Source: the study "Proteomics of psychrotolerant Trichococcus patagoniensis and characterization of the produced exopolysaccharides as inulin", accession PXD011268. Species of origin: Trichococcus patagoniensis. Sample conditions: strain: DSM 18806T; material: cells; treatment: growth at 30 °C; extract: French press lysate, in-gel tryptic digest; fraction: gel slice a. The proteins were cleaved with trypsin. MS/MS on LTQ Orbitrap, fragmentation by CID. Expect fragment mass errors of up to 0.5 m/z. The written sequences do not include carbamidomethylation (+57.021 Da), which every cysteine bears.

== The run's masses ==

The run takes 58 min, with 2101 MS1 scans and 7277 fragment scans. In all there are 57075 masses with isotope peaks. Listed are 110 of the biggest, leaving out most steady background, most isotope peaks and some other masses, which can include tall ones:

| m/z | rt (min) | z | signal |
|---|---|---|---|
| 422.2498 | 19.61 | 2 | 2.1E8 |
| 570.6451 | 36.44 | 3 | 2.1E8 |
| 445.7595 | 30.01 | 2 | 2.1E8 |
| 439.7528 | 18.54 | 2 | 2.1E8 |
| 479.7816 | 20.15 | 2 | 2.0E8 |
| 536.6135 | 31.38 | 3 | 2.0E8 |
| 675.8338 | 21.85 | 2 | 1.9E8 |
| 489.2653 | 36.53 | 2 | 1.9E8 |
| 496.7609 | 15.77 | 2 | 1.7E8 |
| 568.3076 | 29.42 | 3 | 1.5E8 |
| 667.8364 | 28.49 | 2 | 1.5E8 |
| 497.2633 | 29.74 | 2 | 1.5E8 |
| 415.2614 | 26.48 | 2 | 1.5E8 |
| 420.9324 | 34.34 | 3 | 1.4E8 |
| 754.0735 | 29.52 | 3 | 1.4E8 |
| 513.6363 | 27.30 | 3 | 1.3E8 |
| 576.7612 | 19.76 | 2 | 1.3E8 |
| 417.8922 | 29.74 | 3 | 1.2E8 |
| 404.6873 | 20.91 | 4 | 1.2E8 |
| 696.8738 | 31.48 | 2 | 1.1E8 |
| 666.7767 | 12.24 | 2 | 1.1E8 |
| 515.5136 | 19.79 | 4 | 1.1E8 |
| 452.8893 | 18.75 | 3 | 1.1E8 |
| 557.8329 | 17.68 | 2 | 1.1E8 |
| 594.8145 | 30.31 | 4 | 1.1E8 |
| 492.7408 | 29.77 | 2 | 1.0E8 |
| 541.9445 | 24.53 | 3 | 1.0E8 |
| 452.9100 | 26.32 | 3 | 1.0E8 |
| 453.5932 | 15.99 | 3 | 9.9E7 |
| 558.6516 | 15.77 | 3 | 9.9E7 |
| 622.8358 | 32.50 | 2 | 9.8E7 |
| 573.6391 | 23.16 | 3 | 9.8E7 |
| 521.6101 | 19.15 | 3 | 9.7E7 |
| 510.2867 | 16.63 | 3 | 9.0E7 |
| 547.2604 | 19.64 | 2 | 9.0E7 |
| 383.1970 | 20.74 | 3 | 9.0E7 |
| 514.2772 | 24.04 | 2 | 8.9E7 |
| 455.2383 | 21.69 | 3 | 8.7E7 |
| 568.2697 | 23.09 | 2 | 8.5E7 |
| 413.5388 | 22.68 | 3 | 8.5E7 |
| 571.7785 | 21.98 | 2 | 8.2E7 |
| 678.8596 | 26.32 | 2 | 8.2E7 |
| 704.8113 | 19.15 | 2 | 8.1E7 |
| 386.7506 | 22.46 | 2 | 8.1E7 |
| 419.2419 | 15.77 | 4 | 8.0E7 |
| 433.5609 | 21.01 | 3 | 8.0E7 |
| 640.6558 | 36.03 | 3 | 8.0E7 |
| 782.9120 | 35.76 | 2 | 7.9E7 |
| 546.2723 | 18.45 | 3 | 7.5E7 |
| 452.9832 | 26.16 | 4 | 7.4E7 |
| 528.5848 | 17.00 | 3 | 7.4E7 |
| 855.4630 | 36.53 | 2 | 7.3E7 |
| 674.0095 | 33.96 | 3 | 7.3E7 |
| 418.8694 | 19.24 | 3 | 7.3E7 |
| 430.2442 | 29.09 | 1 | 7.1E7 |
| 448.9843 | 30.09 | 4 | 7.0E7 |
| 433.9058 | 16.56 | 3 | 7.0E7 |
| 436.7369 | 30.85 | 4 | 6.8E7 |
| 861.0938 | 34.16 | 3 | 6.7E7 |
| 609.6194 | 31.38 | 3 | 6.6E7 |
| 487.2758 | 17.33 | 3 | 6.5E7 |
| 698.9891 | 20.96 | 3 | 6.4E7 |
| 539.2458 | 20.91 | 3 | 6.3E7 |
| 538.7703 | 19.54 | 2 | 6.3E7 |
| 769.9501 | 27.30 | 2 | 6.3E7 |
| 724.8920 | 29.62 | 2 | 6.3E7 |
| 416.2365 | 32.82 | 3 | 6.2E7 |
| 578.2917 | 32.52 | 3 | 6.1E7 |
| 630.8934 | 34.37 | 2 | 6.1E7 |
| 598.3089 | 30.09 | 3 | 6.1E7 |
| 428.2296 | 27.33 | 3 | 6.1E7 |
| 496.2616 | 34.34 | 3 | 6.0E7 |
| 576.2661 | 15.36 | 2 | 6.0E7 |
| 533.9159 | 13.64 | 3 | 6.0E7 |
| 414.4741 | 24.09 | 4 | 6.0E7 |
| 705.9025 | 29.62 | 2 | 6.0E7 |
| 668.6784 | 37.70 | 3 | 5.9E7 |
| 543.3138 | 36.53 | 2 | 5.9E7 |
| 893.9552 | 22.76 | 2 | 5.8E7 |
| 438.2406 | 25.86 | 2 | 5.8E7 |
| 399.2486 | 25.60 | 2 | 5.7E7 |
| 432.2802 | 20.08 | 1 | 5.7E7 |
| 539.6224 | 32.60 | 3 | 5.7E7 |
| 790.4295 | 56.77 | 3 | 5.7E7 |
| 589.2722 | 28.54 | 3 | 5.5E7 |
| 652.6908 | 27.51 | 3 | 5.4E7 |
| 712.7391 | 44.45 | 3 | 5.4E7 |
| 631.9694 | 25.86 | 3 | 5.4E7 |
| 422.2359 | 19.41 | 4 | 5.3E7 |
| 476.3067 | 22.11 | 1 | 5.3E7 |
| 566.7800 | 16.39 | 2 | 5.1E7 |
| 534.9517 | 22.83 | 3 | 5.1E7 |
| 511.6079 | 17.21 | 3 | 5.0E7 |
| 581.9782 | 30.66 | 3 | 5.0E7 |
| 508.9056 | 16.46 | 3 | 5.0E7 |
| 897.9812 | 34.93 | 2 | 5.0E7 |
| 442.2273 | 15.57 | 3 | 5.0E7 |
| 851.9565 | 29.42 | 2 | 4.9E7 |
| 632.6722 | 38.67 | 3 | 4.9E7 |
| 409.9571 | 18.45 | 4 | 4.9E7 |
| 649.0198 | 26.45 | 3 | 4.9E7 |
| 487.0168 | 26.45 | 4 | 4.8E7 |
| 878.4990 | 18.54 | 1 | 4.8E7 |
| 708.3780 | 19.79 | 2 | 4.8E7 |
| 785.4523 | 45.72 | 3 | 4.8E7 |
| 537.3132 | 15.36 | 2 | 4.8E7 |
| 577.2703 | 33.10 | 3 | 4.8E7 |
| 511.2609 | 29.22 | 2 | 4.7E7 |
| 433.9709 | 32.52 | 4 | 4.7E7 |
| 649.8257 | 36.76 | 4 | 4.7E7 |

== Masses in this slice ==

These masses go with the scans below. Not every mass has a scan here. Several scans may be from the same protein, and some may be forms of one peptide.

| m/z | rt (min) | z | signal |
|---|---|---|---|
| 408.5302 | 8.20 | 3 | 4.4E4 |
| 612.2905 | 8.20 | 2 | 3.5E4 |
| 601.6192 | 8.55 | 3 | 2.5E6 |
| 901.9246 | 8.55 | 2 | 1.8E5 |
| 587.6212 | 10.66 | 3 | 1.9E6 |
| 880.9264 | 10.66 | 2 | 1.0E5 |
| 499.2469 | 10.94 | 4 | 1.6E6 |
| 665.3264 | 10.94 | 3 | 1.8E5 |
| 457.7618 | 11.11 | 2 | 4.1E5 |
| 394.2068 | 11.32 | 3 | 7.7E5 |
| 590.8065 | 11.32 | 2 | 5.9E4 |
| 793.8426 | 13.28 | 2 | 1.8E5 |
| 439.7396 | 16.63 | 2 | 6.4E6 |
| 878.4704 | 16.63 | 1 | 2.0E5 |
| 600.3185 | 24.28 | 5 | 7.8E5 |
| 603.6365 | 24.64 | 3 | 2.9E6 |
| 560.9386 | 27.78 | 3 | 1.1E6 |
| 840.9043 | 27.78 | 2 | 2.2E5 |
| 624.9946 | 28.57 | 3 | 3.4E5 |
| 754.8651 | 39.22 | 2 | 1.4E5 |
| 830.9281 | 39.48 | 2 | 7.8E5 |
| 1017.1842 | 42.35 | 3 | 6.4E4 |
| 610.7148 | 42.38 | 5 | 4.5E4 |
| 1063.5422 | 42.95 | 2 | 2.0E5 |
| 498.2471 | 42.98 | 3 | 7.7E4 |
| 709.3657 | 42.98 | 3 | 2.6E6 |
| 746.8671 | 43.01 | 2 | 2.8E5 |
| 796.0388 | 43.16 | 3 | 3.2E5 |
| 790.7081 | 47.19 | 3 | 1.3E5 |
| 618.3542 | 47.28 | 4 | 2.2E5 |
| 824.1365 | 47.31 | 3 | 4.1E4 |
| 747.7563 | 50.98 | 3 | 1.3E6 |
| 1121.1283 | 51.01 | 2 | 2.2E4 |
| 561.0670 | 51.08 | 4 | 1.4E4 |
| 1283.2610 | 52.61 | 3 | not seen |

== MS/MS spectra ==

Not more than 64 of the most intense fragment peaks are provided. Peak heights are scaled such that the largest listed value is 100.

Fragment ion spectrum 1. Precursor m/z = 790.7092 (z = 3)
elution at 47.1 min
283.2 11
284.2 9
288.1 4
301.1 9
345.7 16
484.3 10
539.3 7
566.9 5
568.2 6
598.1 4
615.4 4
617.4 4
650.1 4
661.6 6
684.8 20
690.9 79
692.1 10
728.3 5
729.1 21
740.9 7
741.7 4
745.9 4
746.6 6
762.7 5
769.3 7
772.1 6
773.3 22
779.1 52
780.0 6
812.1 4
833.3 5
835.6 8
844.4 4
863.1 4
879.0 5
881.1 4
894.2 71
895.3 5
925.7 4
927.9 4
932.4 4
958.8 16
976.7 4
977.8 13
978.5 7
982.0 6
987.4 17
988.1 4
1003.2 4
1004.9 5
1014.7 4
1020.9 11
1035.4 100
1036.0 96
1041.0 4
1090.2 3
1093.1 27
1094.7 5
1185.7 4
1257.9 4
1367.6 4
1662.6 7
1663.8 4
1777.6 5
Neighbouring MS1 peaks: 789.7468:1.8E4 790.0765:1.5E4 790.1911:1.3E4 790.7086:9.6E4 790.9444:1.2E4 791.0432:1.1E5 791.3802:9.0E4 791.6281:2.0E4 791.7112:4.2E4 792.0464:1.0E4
Fragment ions: {"283.2": "b3-H2O", "301.1": "b3", "345.7": "y5^2", "615.4": "y10-H2O^2", "684.8": "y17-H2O^3", "690.9": "y17^3", "729.1": "y18^3", "779.1": "y12^2", "894.2": "y14^2", "932.4": "a9", "958.8": "y15^2", "987.4": "y16^2", "1020.9": "b18^2", "1035.4": "y17^2", "1093.1": "y18^2"}
Potential peptides:
1. QGDPGETQFYLSLEDDLMRR | confident
Protein: Protein translocase subunit SecA (secA, A0A2T5IMH3)

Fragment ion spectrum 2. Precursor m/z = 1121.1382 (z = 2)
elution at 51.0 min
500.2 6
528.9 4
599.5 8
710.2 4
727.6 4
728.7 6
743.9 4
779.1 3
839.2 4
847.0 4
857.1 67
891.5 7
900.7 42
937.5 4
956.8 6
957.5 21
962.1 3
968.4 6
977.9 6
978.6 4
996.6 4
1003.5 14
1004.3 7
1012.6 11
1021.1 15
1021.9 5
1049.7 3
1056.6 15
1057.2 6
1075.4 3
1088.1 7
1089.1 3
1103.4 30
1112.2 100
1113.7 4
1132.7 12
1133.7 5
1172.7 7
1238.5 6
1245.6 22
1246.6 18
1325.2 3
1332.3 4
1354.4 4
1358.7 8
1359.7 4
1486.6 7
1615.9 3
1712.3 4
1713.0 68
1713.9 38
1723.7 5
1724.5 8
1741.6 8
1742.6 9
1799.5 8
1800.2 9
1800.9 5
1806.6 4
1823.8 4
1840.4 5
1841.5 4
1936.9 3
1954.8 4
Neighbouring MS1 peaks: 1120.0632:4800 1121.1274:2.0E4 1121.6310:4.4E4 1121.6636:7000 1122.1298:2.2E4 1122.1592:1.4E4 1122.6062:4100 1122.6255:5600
Fragment ions: {"500.2": "y4", "599.5": "y5", "727.6": "y6", "743.9": "y12^2", "857.1": "y14^2", "900.7": "y15^2", "957.5": "y16^2", "978.6": "b9-H2O", "996.6": "b9", "1003.5": "y8", "1021.1": "y17^2", "1056.6": "y18^2", "1112.2": "prec-H2O^2", "1132.7": "y9", "1133.7": "y9 M+1", "1238.5": "b11", "1245.6": "y10", "1246.6": "y10 M+1", "1358.7": "y11", "1359.7": "y11 M+1", "1615.9": "y13", "1713.0": "y14", "1713.9": "y14 M+1", "1723.7": "b15-H2O", "1741.6": "b15", "1742.6": "b15 M+1", "1800.2": "y15", "1823.8": "b16-NH3", "1936.9": "b17-NH3"}
Potential peptides:
1. EAQLSPEQILEFEKVVILR | confident
Protein: Protein translocase subunit SecA (secA, A0A2T5IMH3)

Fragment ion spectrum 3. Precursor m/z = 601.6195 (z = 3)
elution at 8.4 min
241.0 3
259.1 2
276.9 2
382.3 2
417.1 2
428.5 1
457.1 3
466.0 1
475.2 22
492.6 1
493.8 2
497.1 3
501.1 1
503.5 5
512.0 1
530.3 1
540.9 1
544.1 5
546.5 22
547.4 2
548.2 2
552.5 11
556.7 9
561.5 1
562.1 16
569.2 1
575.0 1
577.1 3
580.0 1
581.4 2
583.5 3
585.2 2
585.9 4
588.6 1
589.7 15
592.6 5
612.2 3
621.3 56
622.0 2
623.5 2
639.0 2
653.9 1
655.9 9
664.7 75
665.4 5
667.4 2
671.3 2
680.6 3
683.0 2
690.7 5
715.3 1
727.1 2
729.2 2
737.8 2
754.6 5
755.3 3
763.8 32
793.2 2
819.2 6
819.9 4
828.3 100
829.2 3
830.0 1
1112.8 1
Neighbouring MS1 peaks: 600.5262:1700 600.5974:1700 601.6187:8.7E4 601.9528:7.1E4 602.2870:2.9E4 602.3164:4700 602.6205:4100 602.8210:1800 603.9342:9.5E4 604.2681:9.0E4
Fragment ions: {"276.9": "y2", "457.1": "y4-H2O", "475.2": "y4", "544.1": "y5-H2O", "546.5": "b16-H2O^3", "552.5": "b16^3", "556.7": "b11^2", "562.1": "y5", "585.2": "b6", "612.2": "b12-H2O^2", "621.3": "b12^2", "655.9": "b13-H2O^2 or b7", "664.7": "b13^2", "763.8": "b15^2", "819.2": "y7", "828.3": "b16^2"}
Potential peptides:
1. AKQAADAAEKQESPTEE | confident
Protein: Protein translocase subunit SecA (secA, A0A2T5IMH3)

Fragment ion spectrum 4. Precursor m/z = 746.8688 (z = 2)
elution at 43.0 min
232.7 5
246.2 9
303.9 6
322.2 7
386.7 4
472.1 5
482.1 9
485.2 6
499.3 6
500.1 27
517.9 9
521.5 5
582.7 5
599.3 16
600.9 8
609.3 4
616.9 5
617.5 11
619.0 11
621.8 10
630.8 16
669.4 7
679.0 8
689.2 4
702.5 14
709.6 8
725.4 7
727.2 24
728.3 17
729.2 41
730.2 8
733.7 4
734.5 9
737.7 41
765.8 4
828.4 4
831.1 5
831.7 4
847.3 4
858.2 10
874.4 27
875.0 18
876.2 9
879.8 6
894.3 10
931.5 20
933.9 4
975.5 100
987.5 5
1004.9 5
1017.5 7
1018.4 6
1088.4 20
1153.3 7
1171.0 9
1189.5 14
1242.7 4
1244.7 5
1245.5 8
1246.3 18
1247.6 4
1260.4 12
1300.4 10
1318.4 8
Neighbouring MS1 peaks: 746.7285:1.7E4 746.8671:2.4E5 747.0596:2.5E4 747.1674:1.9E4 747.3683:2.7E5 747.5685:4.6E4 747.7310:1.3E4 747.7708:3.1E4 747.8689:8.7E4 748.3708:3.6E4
Fragment ions: {"303.9": "b3", "322.2": "y2", "485.2": "y3", "500.1": "b5-H2O", "517.9": "b5", "599.3": "y4", "619.0": "b6", "621.8": "y10-H2O^2", "630.8": "y10^2", "727.2": "y5", "737.7": "prec-H2O^2", "874.4": "y6", "894.3": "b8", "975.5": "y7", "1088.4": "y8", "1153.3": "b10-H2O", "1189.5": "y9", "1260.4": "y10", "1300.4": "b11-H2O", "1318.4": "b11"}
Potential peptides:
1. TMATITFQNYFR | confident
Protein: Protein translocase subunit SecA (secA, A0A2T5IMH3)

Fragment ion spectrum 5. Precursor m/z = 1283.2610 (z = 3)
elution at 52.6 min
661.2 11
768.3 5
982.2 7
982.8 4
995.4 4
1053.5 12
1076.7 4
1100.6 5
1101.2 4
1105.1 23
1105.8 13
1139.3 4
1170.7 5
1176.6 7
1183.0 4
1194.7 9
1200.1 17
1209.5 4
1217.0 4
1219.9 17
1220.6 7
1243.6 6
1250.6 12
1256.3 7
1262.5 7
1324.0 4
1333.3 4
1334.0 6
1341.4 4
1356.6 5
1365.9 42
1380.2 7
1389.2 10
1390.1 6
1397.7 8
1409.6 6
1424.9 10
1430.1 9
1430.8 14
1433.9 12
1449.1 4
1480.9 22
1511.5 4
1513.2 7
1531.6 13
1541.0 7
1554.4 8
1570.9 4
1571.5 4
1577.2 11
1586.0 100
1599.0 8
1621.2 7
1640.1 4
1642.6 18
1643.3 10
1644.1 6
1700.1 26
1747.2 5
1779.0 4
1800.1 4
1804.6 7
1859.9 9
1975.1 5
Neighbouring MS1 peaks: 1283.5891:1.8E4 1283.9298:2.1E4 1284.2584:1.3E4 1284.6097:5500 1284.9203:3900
Fragment ions: {"661.2": "b6-NH3", "768.3": "y6", "1053.5": "y9", "1076.7": "y17^2", "1100.6": "b10-H2O", "1105.1": "y18^2", "1194.7": "b20-H2O^2", "1200.1": "y30^3", "1219.9": "y20^2", "1365.9": "y22^2", "1389.2": "b23-H2O^2", "1409.6": "b12", "1430.1": "y23^2", "1433.9": "b24^2", "1480.9": "y24^2", "1531.6": "b26-H2O^2", "1541.0": "b26^2", "1570.9": "y13", "1577.2": "y26-NH3^2 or y26-H2O^2", "1586.0": "y26^2", "1642.6": "y27^2", "1700.1": "y28^2", "1859.9": "b16"}
Potential peptides:
1. SYAQNNPLTEYQTEGYDRFQEM(ox)IATIDYDVTR | confident
Protein: Protein translocase subunit SecA (secA, A0A2T5IMH3)

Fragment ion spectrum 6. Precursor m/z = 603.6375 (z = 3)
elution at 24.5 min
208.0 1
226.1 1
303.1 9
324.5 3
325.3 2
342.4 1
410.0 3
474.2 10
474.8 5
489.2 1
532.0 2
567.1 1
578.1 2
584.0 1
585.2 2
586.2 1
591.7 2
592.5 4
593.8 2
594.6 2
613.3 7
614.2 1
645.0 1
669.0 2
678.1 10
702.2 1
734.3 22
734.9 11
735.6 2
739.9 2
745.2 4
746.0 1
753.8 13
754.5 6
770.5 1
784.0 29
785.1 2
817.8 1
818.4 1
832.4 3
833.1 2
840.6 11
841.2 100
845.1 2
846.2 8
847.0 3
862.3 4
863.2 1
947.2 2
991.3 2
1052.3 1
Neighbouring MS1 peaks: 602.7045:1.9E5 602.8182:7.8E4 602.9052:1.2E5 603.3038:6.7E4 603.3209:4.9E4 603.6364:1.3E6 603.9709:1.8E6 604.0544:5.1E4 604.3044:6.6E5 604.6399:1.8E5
Fragment ions: {"303.1": "y2", "474.2": "y7^2", "613.3": "y9^2", "678.1": "y10^2", "734.3": "y11^2", "753.8": "b12^2", "784.0": "y12^2", "841.2": "y13^2", "862.3": "b7", "863.2": "b7 M+1"}
Potential peptides:
1. KNVLEYDEVMREQR | confident
Protein: Protein translocase subunit SecA (secA, A0A2T5IMH3)

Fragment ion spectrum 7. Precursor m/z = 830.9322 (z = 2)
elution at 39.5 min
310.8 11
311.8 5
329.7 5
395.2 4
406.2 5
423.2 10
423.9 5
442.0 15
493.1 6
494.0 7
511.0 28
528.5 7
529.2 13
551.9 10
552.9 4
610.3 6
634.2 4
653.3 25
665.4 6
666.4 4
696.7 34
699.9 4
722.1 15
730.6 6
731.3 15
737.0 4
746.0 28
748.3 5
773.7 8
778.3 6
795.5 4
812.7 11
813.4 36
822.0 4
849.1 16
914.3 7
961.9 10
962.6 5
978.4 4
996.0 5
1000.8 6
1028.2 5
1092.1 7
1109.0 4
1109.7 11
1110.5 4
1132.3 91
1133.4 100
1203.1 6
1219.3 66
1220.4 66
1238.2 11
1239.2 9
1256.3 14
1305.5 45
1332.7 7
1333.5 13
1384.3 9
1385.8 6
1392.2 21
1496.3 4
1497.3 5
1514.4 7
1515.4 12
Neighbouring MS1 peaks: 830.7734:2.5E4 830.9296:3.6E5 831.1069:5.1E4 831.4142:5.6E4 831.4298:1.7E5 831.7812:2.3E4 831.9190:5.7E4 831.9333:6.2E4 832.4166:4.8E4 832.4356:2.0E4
Against scan 2, this peptide measures about 580.41 Da lighter. Recurring here: scan 2's b11. Shifted by that mass: that scan's y8 to 423.2 (y3 here), y9 to 551.9 (y4 here), y11 to 778.3 (y6 here), y14 to 1132.3 (y9 here), y15 to 1219.3 (y10 here).
Fragment ions: {"310.8": "b3-H2O", "423.2": "y3", "423.9": "b4-H2O", "442.0": "b4", "511.0": "b5-H2O", "529.2": "b5", "551.9": "y4", "552.9": "y4 M+1", "610.3": "y10^2", "730.6": "y12^2", "737.0": "b7-H2O", "778.3": "y6", "978.4": "b9-H2O", "1132.3": "y9", "1219.3": "y10", "1238.2": "b11", "1239.2": "b11 M+1", "1514.4": "b13"}
Potential peptides:
1. EAQLSPEQILEFEK | confident
Protein: Protein translocase subunit SecA (secA, A0A2T5IMH3)

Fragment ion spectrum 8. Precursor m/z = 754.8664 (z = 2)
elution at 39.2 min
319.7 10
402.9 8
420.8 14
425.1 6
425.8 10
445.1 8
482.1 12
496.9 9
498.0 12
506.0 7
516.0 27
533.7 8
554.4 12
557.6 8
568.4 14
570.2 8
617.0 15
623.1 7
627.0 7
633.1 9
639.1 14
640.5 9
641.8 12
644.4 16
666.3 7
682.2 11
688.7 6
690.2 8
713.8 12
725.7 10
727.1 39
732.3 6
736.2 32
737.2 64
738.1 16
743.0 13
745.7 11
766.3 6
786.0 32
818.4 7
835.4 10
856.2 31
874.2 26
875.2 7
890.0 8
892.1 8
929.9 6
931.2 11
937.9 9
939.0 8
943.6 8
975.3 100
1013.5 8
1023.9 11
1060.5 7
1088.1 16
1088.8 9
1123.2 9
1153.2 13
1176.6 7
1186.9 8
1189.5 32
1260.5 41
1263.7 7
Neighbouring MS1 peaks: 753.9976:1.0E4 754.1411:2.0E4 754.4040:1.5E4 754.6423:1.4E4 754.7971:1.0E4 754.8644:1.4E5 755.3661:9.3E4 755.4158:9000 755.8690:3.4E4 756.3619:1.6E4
Compared with scan 4, the neutral mass is about 16.00 Da heavier. The peaks in common include scan 4's y5, y6, y7, y9 and y10.
Fragment ions: {"402.9": "b4-H2O", "420.8": "b4", "506.0": "a5", "516.0": "b5-H2O", "617.0": "b6-H2O", "727.1": "y5", "745.7": "prec-H2O^2", "874.2": "y6", "875.2": "y6 M+1", "892.1": "b8-H2O", "975.3": "y7", "1189.5": "y9", "1260.5": "y10"}
Potential peptides:
1. TM(ox)ATITFQNYFR | confident
Protein: Protein translocase subunit SecA (secA, A0A2T5IMH3)

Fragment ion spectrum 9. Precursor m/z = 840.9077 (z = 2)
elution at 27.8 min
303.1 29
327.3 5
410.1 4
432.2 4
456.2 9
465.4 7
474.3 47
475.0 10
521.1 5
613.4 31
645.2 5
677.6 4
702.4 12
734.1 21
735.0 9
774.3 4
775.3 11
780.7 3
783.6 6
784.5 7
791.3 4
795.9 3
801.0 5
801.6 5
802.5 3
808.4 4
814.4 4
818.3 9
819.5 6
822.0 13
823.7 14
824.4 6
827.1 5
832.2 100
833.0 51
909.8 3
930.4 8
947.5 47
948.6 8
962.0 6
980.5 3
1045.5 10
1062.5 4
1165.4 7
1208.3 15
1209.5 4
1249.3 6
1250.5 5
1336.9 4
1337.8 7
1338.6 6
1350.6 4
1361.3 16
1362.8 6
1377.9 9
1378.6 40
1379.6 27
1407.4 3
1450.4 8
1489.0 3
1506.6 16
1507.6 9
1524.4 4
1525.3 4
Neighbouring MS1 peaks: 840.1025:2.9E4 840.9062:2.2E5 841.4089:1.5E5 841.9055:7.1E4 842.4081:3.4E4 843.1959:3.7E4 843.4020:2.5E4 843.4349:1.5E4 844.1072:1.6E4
Against scan 6, the neutral mass is about 128.09 Da lighter. Recurring here: scan 6's y2, y7^2 and y9^2.
Fragment ions: {"303.1": "y2", "432.2": "y3", "456.2": "b4", "474.3": "y7^2", "613.4": "y9^2", "702.4": "y5-NH3", "775.3": "y12-H2O^2 or y12-NH3^2", "818.3": "y6", "819.5": "y6 M+1", "832.2": "prec-H2O^2", "930.4": "y7-NH3", "947.5": "y7", "948.6": "y7 M+1", "1045.5": "y8-NH3", "1062.5": "y8", "1350.6": "a11", "1378.6": "b11", "1379.6": "b11 M+1", "1506.6": "b12", "1507.6": "b12 M+1"}
Potential peptides:
1. NVLEYDEVMREQR | confident
Protein: Protein translocase subunit SecA (secA, A0A2T5IMH3)

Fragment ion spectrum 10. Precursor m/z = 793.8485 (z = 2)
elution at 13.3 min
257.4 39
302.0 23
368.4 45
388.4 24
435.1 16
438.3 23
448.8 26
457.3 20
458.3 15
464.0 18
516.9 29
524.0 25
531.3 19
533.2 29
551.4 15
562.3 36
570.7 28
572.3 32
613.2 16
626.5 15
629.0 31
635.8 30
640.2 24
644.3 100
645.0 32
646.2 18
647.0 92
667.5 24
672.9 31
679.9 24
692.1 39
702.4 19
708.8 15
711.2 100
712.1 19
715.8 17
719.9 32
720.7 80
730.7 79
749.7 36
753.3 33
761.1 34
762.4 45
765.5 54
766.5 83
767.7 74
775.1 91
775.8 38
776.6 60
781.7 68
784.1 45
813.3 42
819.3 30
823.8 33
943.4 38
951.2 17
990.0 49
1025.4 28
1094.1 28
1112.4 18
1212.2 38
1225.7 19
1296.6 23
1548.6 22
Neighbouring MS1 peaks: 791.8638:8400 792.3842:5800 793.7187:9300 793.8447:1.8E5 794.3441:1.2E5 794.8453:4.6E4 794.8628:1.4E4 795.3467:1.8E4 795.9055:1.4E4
Compared with scan 3, the neutral mass is about 216.15 Da lighter. The peaks in common include that scan's y5 and y7. Moved by the same mass, divided by the ion's charge: scan 3's b11^2 to 448.8 (b9^2 here).
Fragment ions: {"448.8": "b9^2", "562.3": "y5", "640.2": "b7", "667.5": "y12^2", "819.3": "y7", "1025.4": "b10", "1112.4": "b11"}
Potential peptides:
1. (pyro)-QAADAAEKQESPTEE | confident
Protein: Protein translocase subunit SecA (secA, A0A2T5IMH3)

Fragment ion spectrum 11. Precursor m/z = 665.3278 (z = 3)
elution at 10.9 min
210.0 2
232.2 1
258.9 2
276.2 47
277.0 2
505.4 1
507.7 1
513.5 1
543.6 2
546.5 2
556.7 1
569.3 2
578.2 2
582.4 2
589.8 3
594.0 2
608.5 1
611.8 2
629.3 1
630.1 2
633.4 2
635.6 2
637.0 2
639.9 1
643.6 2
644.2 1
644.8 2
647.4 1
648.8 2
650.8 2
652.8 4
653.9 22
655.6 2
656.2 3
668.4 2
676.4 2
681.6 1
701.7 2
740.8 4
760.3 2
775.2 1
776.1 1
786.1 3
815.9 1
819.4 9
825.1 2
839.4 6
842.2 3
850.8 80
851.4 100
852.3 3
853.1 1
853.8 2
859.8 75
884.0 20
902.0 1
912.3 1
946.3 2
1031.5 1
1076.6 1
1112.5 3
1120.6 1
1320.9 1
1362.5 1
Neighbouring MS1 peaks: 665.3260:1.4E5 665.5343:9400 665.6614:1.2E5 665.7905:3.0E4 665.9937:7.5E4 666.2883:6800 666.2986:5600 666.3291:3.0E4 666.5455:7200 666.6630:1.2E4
Fragment ions: {"276.2": "y2", "589.8": "y15^3", "643.6": "b6", "668.4": "y5", "740.8": "y12^2", "819.4": "y14^2", "839.4": "y7", "850.8": "b15-H2O^2", "859.8": "b15^2", "884.0": "y15^2"}
Potential peptides:
1. QVESAQKRVEGNNYDTR | confident
Protein: Protein translocase subunit SecA (secA, A0A2T5IMH3)

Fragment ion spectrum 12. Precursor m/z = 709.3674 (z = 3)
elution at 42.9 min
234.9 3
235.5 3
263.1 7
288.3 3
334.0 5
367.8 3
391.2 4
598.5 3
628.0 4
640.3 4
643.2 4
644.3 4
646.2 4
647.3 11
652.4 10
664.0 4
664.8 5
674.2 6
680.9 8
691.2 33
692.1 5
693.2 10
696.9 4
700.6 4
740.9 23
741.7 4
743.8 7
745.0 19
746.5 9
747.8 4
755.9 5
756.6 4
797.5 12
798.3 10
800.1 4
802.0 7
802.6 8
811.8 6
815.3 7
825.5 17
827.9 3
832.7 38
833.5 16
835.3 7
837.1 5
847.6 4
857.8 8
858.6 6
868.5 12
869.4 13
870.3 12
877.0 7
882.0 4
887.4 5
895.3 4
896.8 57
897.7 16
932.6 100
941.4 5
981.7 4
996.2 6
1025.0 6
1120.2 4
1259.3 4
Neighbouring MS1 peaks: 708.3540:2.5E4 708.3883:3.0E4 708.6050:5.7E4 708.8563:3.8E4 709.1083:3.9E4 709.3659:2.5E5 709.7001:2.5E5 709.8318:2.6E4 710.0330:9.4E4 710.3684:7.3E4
Fragment ions: {"234.9": "a2", "334.0": "b3", "628.0": "b7-H2O", "646.2": "b7", "647.3": "b13^2", "691.2": "y13^2 or b14^2", "740.9": "y14^2", "745.0": "b8 or y7", "747.8": "b15^2", "797.5": "y15^2", "832.7": "y16^2", "868.5": "y17^2", "896.8": "y18^2", "932.6": "y19^2"}
Potential peptides:
1. DFAGAALVHPDSISLADLEGK | confident
Protein: Protein translocase subunit SecA (secA, A0A2T5IMH3)

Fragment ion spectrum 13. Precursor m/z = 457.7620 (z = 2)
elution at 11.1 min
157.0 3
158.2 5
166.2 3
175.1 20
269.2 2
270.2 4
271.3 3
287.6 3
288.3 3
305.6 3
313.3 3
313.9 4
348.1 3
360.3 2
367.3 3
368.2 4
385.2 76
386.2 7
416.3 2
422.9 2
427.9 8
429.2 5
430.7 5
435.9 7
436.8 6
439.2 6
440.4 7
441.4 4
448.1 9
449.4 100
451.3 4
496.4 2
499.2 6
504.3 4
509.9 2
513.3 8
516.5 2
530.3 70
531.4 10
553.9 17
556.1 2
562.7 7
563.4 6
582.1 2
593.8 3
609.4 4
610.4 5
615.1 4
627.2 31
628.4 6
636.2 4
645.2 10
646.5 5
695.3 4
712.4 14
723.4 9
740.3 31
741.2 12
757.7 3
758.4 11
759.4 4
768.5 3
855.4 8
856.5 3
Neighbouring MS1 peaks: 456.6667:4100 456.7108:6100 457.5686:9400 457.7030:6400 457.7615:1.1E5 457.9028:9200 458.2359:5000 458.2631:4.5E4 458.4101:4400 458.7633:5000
Fragment ions: {"175.1": "y1", "368.2": "b3-NH3", "385.2": "b3", "386.2": "b3 M+1", "416.3": "y3", "499.2": "b4", "513.3": "y4-NH3", "530.3": "y4", "531.4": "y4 M+1", "609.4": "b5-H2O", "627.2": "b5", "645.2": "y5", "712.4": "a6", "723.4": "b6-NH3", "740.3": "b6", "741.2": "b6 M+1", "758.4": "y6", "759.4": "y6 M+1"}
Potential peptides:
1. RIDNQLR | fairly confident
Protein: Protein translocase subunit SecA (secA, A0A2T5IMH3)

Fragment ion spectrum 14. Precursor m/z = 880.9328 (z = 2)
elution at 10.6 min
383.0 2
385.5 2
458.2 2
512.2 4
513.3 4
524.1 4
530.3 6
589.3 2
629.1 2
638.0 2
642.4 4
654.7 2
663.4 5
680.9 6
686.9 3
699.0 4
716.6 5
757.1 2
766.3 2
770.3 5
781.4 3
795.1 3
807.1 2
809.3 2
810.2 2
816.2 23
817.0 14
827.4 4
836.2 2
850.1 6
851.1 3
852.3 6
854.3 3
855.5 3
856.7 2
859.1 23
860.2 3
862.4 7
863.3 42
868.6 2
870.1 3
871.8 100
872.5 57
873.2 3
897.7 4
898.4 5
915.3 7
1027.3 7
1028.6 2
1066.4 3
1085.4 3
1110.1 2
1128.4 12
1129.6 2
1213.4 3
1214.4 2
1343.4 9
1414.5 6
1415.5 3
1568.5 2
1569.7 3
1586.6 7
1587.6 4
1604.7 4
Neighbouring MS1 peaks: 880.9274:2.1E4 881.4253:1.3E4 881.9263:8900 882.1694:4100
Fragment ions: {"383.0": "b4-H2O", "458.2": "y7^2", "512.2": "y4-H2O", "530.3": "y4", "770.3": "y6-NH3", "816.2": "y14^2", "871.8": "prec-H2O^2", "898.4": "y7-NH3", "915.3": "y7", "1085.4": "b10-NH3", "1128.4": "y9-NH3", "1129.6": "y9-NH3 M+1", "1213.4": "b11-H2O", "1343.4": "y11-NH3", "1414.5": "y12-NH3", "1415.5": "y12-NH3 M+1", "1568.5": "b14-H2O", "1569.7": "b14-NH3", "1586.6": "b14", "1587.6": "b14 M+1"}
Potential peptides:
1. ETVASQTEQQEQARR | confident
Protein: Protein translocase subunit SecA (secA, A0A2T5IMH3)

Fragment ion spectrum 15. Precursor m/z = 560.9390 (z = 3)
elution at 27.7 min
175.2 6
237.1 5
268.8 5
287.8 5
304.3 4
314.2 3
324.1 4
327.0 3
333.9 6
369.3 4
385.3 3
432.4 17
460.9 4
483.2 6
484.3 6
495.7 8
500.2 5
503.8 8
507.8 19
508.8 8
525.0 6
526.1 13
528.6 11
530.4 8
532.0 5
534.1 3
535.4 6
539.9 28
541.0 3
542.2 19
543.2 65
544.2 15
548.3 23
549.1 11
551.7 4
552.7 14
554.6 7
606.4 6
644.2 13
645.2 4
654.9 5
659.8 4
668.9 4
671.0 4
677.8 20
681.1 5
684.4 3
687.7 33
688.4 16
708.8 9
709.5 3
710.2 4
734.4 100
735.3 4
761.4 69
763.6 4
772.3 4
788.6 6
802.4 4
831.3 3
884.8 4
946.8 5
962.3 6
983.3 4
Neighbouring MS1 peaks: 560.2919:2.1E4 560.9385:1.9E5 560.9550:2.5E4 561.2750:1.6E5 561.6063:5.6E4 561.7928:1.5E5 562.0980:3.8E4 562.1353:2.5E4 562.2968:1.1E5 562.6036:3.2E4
Fragment ions: {"175.2": "y1", "432.4": "b7^2 or y3", "677.8": "y10^2", "734.4": "b6 or y11^2"}
Potential peptides:
1. NVLEYDEVMREQR | leaning
Protein: Protein translocase subunit SecA (secA, A0A2T5IMH3), if the peptide is right

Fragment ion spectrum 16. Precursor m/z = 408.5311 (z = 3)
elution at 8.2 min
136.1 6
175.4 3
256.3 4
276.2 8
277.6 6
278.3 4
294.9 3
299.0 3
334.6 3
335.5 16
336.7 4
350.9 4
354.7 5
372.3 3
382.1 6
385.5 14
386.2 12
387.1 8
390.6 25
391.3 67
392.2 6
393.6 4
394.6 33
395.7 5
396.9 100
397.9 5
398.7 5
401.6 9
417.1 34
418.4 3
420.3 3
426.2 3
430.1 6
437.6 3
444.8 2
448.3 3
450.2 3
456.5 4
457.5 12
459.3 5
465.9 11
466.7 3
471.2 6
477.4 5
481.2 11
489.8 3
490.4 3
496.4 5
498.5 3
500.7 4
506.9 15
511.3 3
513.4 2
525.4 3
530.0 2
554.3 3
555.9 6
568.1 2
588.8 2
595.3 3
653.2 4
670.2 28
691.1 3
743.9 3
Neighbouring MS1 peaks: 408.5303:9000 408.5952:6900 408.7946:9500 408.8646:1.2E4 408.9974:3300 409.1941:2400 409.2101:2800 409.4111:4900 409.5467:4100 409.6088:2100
Fragment ions: {"136.1": "immonium Y", "256.3": "b2", "276.2": "y2", "335.5": "b6^2", "385.5": "b3", "391.3": "y3", "392.2": "y3 M+1", "417.1": "b7^2", "465.9": "b8-H2O^2", "554.3": "y4", "670.2": "b6"}
Potential peptides:
1. RVEGNNYDTR | confident
Protein: Protein translocase subunit SecA (secA, A0A2T5IMH3)

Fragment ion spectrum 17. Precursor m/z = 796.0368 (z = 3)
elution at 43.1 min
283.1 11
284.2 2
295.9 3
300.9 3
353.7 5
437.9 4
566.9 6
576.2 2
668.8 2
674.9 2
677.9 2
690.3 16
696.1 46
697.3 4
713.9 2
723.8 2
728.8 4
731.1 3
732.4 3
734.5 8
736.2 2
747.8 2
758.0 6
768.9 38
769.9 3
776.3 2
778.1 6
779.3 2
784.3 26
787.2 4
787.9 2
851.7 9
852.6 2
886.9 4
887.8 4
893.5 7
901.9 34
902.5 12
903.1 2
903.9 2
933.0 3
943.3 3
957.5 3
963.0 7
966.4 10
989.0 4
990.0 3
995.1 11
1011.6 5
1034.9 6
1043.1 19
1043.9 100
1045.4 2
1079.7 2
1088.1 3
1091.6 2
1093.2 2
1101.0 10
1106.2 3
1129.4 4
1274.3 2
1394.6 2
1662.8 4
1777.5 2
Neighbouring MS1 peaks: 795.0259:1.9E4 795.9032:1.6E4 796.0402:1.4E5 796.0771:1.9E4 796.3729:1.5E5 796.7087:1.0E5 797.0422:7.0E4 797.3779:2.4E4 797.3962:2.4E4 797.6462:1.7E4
Against scan 1, the neutral mass is about 15.98 Da heavier. Moved by the same mass, divided by the ion's charge: that scan's y5^2 to 353.7, y12^2 to 787.2, y14^2 to 901.9, y15^2 to 966.4, y16^2 to 995.1.
Fragment ions: {"283.1": "b3-H2O", "353.7": "y5^2", "690.3": "y17-H2O^3", "696.1": "y17^3", "713.9": "y11^2", "734.5": "y18^3", "787.2": "y12^2", "851.7": "y13^2", "901.9": "y14^2", "943.3": "b9-NH3", "957.5": "y15-H2O^2", "966.4": "y15^2", "995.1": "y16^2", "1043.9": "y17^2", "1101.0": "y18^2", "1129.4": "y19^2", "1662.8": "b15-H2O"}
Potential peptides:
1. QGDPGETQFYLSLEDDLM(ox)RR | confident
Protein: Protein translocase subunit SecA (secA, A0A2T5IMH3)

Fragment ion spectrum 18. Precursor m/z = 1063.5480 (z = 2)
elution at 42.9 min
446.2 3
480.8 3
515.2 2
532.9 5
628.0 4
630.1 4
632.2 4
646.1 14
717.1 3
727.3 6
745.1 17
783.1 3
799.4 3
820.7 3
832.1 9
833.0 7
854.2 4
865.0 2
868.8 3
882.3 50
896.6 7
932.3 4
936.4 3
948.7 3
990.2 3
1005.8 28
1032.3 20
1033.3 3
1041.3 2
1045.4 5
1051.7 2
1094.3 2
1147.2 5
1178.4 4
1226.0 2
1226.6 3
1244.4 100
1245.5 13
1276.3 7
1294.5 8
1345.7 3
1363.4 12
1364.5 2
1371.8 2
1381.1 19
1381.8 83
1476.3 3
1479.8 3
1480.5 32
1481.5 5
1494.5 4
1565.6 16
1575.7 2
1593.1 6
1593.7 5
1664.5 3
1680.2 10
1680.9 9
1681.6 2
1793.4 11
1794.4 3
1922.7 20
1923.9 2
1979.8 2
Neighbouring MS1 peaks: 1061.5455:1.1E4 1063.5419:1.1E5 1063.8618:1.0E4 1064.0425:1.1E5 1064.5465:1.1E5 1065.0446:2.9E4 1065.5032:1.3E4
Fragment ions: {"446.2": "y4", "532.9": "b6", "628.0": "b7-H2O", "632.2": "y6", "646.1": "b7", "717.1": "a8", "745.1": "y7 or b8", "832.1": "y8", "854.2": "a9", "882.3": "b9", "932.3": "y19^2", "1005.8": "y20^2", "1032.3": "y10", "1033.3": "y10 M+1", "1094.3": "b11", "1147.2": "y11", "1244.4": "y12", "1245.5": "y12 M+1", "1276.3": "b13-H2O", "1294.5": "b13", "1363.4": "b14-H2O or y13-H2O", "1381.8": "y13", "1480.5": "y14", "1481.5": "y14 M+1", "1494.5": "b15", "1565.6": "b16", "1575.7": "y15-H2O", "1593.7": "y15", "1664.5": "y16", "1793.4": "b18", "1794.4": "b18 M+1", "1922.7": "b19", "1923.9": "b19 M+1", "1979.8": "b20"}
Potential peptides:
1. DFAGAALVHPDSISLADLEGK | confident
Protein: Protein translocase subunit SecA (secA, A0A2T5IMH3)

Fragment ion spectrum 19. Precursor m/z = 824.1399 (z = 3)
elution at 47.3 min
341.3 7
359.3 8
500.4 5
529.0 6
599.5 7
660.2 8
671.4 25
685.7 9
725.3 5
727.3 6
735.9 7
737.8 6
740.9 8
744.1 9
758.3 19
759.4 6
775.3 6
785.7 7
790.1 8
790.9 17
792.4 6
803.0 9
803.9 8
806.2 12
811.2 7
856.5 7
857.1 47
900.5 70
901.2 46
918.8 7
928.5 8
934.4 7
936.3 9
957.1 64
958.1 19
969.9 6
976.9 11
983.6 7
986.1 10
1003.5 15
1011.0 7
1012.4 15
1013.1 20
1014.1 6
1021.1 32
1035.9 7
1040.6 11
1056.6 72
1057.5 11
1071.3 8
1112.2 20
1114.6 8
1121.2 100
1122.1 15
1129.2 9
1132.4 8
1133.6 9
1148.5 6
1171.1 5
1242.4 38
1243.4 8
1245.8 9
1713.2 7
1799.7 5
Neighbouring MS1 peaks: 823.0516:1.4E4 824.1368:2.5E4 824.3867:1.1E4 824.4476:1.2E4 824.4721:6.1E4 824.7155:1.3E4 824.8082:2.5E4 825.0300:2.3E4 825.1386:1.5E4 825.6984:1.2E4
Relative to scan 2, this peptide measures about 229.14 Da heavier. The peaks in common include scan 2's y9, y10, y12^2, y14^2, y15^2, y16^2, y17^2 and y18^2.
Fragment ions: {"359.3": "b3", "500.4": "y4", "599.5": "y5", "671.4": "b6", "725.3": "b13-H2O^2", "727.3": "y6", "744.1": "y12^2", "758.3": "b7", "759.4": "b7 M+1", "856.5": "y7", "857.1": "y14^2", "900.5": "y15^2", "936.3": "b16^2", "957.1": "y16^2", "976.9": "b17-H2O^2", "986.1": "b17^2", "1003.5": "y8", "1012.4": "y17-H2O^2 or y17-NH3^2", "1021.1": "y17^2", "1035.9": "b18^2", "1056.6": "y18^2", "1112.2": "y19-H2O^2 or b10", "1114.6": "y9-H2O", "1121.2": "y19^2", "1132.4": "y9", "1148.5": "b20^2", "1245.8": "y10"}
Potential peptides:
1. TKEAQLSPEQILEFEKVVILR | confident
Protein: Protein translocase subunit SecA (secA, A0A2T5IMH3)

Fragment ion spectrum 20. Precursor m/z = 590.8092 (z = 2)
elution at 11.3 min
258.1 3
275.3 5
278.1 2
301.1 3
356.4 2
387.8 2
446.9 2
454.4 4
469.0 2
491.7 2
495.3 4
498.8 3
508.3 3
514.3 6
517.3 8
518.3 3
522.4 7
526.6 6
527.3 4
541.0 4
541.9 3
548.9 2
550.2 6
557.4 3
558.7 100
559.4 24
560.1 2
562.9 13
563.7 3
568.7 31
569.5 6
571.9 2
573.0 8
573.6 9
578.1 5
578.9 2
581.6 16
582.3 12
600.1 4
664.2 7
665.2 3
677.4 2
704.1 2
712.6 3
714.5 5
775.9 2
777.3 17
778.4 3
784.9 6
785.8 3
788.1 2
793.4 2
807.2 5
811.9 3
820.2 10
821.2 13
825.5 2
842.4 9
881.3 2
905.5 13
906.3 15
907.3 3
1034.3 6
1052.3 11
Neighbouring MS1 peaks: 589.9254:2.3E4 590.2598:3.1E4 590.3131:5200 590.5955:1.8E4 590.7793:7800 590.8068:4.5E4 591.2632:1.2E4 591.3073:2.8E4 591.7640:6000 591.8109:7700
Fragment ions: {"275.3": "y2", "517.3": "y4 or b4", "581.6": "prec-H2O^2", "777.3": "y6", "778.4": "y6 M+1", "793.4": "b6", "905.5": "y7", "906.3": "b7", "907.3": "b7 M+1", "1034.3": "b8"}
Potential peptides:
1. M(ox)QKLM(ox)EIQK | confident
Protein: Protein translocase subunit SecA (secA, A0A2T5IMH3)

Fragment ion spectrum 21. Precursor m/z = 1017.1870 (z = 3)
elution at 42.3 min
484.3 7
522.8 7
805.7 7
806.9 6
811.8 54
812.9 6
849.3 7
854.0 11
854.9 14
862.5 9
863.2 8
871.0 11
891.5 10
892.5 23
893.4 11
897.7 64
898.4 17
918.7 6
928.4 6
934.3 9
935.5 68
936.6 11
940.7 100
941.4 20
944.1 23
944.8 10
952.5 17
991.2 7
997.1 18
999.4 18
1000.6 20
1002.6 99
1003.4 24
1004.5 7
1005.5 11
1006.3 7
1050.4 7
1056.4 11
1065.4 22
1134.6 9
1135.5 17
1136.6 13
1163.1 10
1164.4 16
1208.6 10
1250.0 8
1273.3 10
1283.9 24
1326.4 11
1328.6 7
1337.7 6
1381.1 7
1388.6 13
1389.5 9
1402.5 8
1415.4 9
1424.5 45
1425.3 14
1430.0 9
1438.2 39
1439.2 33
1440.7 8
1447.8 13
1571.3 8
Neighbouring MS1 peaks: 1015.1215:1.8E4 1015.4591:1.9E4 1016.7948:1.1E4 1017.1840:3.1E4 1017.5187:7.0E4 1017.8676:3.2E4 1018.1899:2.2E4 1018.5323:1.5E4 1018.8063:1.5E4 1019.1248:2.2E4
Fragment ions: {"484.3": "y4", "811.8": "y20^3", "862.5": "y15^2", "897.7": "y22^3", "940.7": "y23^3 or b15-H2O^2", "944.1": "y16^2", "952.5": "y8", "1000.6": "y17^2", "1050.4": "b8", "1065.4": "y18^2", "1135.5": "a9 or y10-NH3", "1283.9": "b21^2", "1388.6": "b23^2", "1438.2": "b24^2", "1440.7": "b11"}
Potential peptides:
1. TEEEEFREIYNMNVISIPTNRPIVR | fairly confident
Protein: Protein translocase subunit SecA (secA, A0A2T5IMH3)

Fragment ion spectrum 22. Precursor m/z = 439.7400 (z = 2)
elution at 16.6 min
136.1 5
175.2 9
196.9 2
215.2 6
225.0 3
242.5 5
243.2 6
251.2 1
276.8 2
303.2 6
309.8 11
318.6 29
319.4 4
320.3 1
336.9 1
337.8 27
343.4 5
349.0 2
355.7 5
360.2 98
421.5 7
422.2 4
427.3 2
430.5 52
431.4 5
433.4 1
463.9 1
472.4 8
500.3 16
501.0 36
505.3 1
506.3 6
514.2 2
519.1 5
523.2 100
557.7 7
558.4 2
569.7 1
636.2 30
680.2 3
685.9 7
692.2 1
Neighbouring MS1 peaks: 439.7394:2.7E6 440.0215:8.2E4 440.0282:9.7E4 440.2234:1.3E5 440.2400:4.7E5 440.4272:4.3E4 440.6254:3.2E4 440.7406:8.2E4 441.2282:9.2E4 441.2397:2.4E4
Fragment ions: {"136.1": "immonium Y", "175.2": "y1", "215.2": "a2", "243.2": "b2", "303.2": "y2", "318.6": "y5^2", "360.2": "y3", "430.5": "prec-H2O^2", "506.3": "y4-NH3", "523.2": "y4", "636.2": "y5"}
Potential peptides:
1. EIIYGQR | confident
Protein: Protein translocase subunit SecA (secA, A0A2T5IMH3)

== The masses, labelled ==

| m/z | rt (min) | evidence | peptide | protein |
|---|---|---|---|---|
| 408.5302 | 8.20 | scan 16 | RVEGNNYDTR | secA |
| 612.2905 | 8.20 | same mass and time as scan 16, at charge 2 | RVEGNNYDTR | secA |
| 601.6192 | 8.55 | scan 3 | AKQAADAAEKQESPTEE | secA |
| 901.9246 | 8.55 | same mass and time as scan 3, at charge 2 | AKQAADAAEKQESPTEE | secA |
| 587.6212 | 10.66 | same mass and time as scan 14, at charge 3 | ETVASQTEQQEQARR | secA |
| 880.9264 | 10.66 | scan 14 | ETVASQTEQQEQARR | secA |
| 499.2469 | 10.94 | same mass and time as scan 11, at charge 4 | QVESAQKRVEGNNYDTR | secA |
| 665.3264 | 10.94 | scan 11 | QVESAQKRVEGNNYDTR | secA |
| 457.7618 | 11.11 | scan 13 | RIDNQLR | secA |
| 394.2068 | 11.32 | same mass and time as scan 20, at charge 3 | M(ox)QKLM(ox)EIQK | secA |
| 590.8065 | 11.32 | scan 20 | M(ox)QKLM(ox)EIQK | secA |
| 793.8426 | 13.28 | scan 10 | (pyro)-QAADAAEKQESPTEE | secA |
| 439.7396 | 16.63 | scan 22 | EIIYGQR | secA |
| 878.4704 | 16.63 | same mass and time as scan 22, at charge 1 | EIIYGQR | secA |
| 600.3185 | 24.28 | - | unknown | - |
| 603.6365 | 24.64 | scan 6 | KNVLEYDEVMREQR | secA |
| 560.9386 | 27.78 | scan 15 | NVLEYDEVMREQR (uncertain) | secA, if the peptide is right |
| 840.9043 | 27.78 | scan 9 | NVLEYDEVMREQR | secA |
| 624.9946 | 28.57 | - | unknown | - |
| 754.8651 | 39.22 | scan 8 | TM(ox)ATITFQNYFR | secA |
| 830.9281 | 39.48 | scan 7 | EAQLSPEQILEFEK | secA |
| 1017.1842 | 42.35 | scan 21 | TEEEEFREIYNMNVISIPTNRPIVR | secA |
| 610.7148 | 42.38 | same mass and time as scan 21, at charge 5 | TEEEEFREIYNMNVISIPTNRPIVR | secA |
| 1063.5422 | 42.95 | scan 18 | DFAGAALVHPDSISLADLEGK | secA |
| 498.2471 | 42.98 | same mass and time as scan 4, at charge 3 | TMATITFQNYFR | secA |
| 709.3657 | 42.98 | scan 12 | DFAGAALVHPDSISLADLEGK | secA |
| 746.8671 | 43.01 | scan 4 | TMATITFQNYFR | secA |
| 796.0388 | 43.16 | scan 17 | QGDPGETQFYLSLEDDLM(ox)RR | secA |
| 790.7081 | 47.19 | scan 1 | QGDPGETQFYLSLEDDLMRR | secA |
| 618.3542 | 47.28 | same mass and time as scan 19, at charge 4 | TKEAQLSPEQILEFEKVVILR | secA |
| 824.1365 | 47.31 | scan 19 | TKEAQLSPEQILEFEKVVILR | secA |
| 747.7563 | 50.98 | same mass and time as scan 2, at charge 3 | EAQLSPEQILEFEKVVILR | secA |
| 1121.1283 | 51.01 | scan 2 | EAQLSPEQILEFEKVVILR | secA |
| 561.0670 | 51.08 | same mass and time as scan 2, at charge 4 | EAQLSPEQILEFEKVVILR | secA |
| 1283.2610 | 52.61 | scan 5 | SYAQNNPLTEYQTEGYDRFQEM(ox)IATIDYDVTR | secA |

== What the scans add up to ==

- Scans 1, 2, 3, 4, 5, 6, 7, 8, 9, 10, 11, 12, 13, 14, 16, 17, 18, 19, 20, 21 and 22: 18 peptides of Protein translocase subunit SecA (secA, A0A2T5IMH3). These scans cover residues 351-362, 376-400, 517-523, 529-548, 580-617, 661-681, 700-720, 744-775, 802-816 and 824-849 of its 849 residues. Scan 15 may belong here too.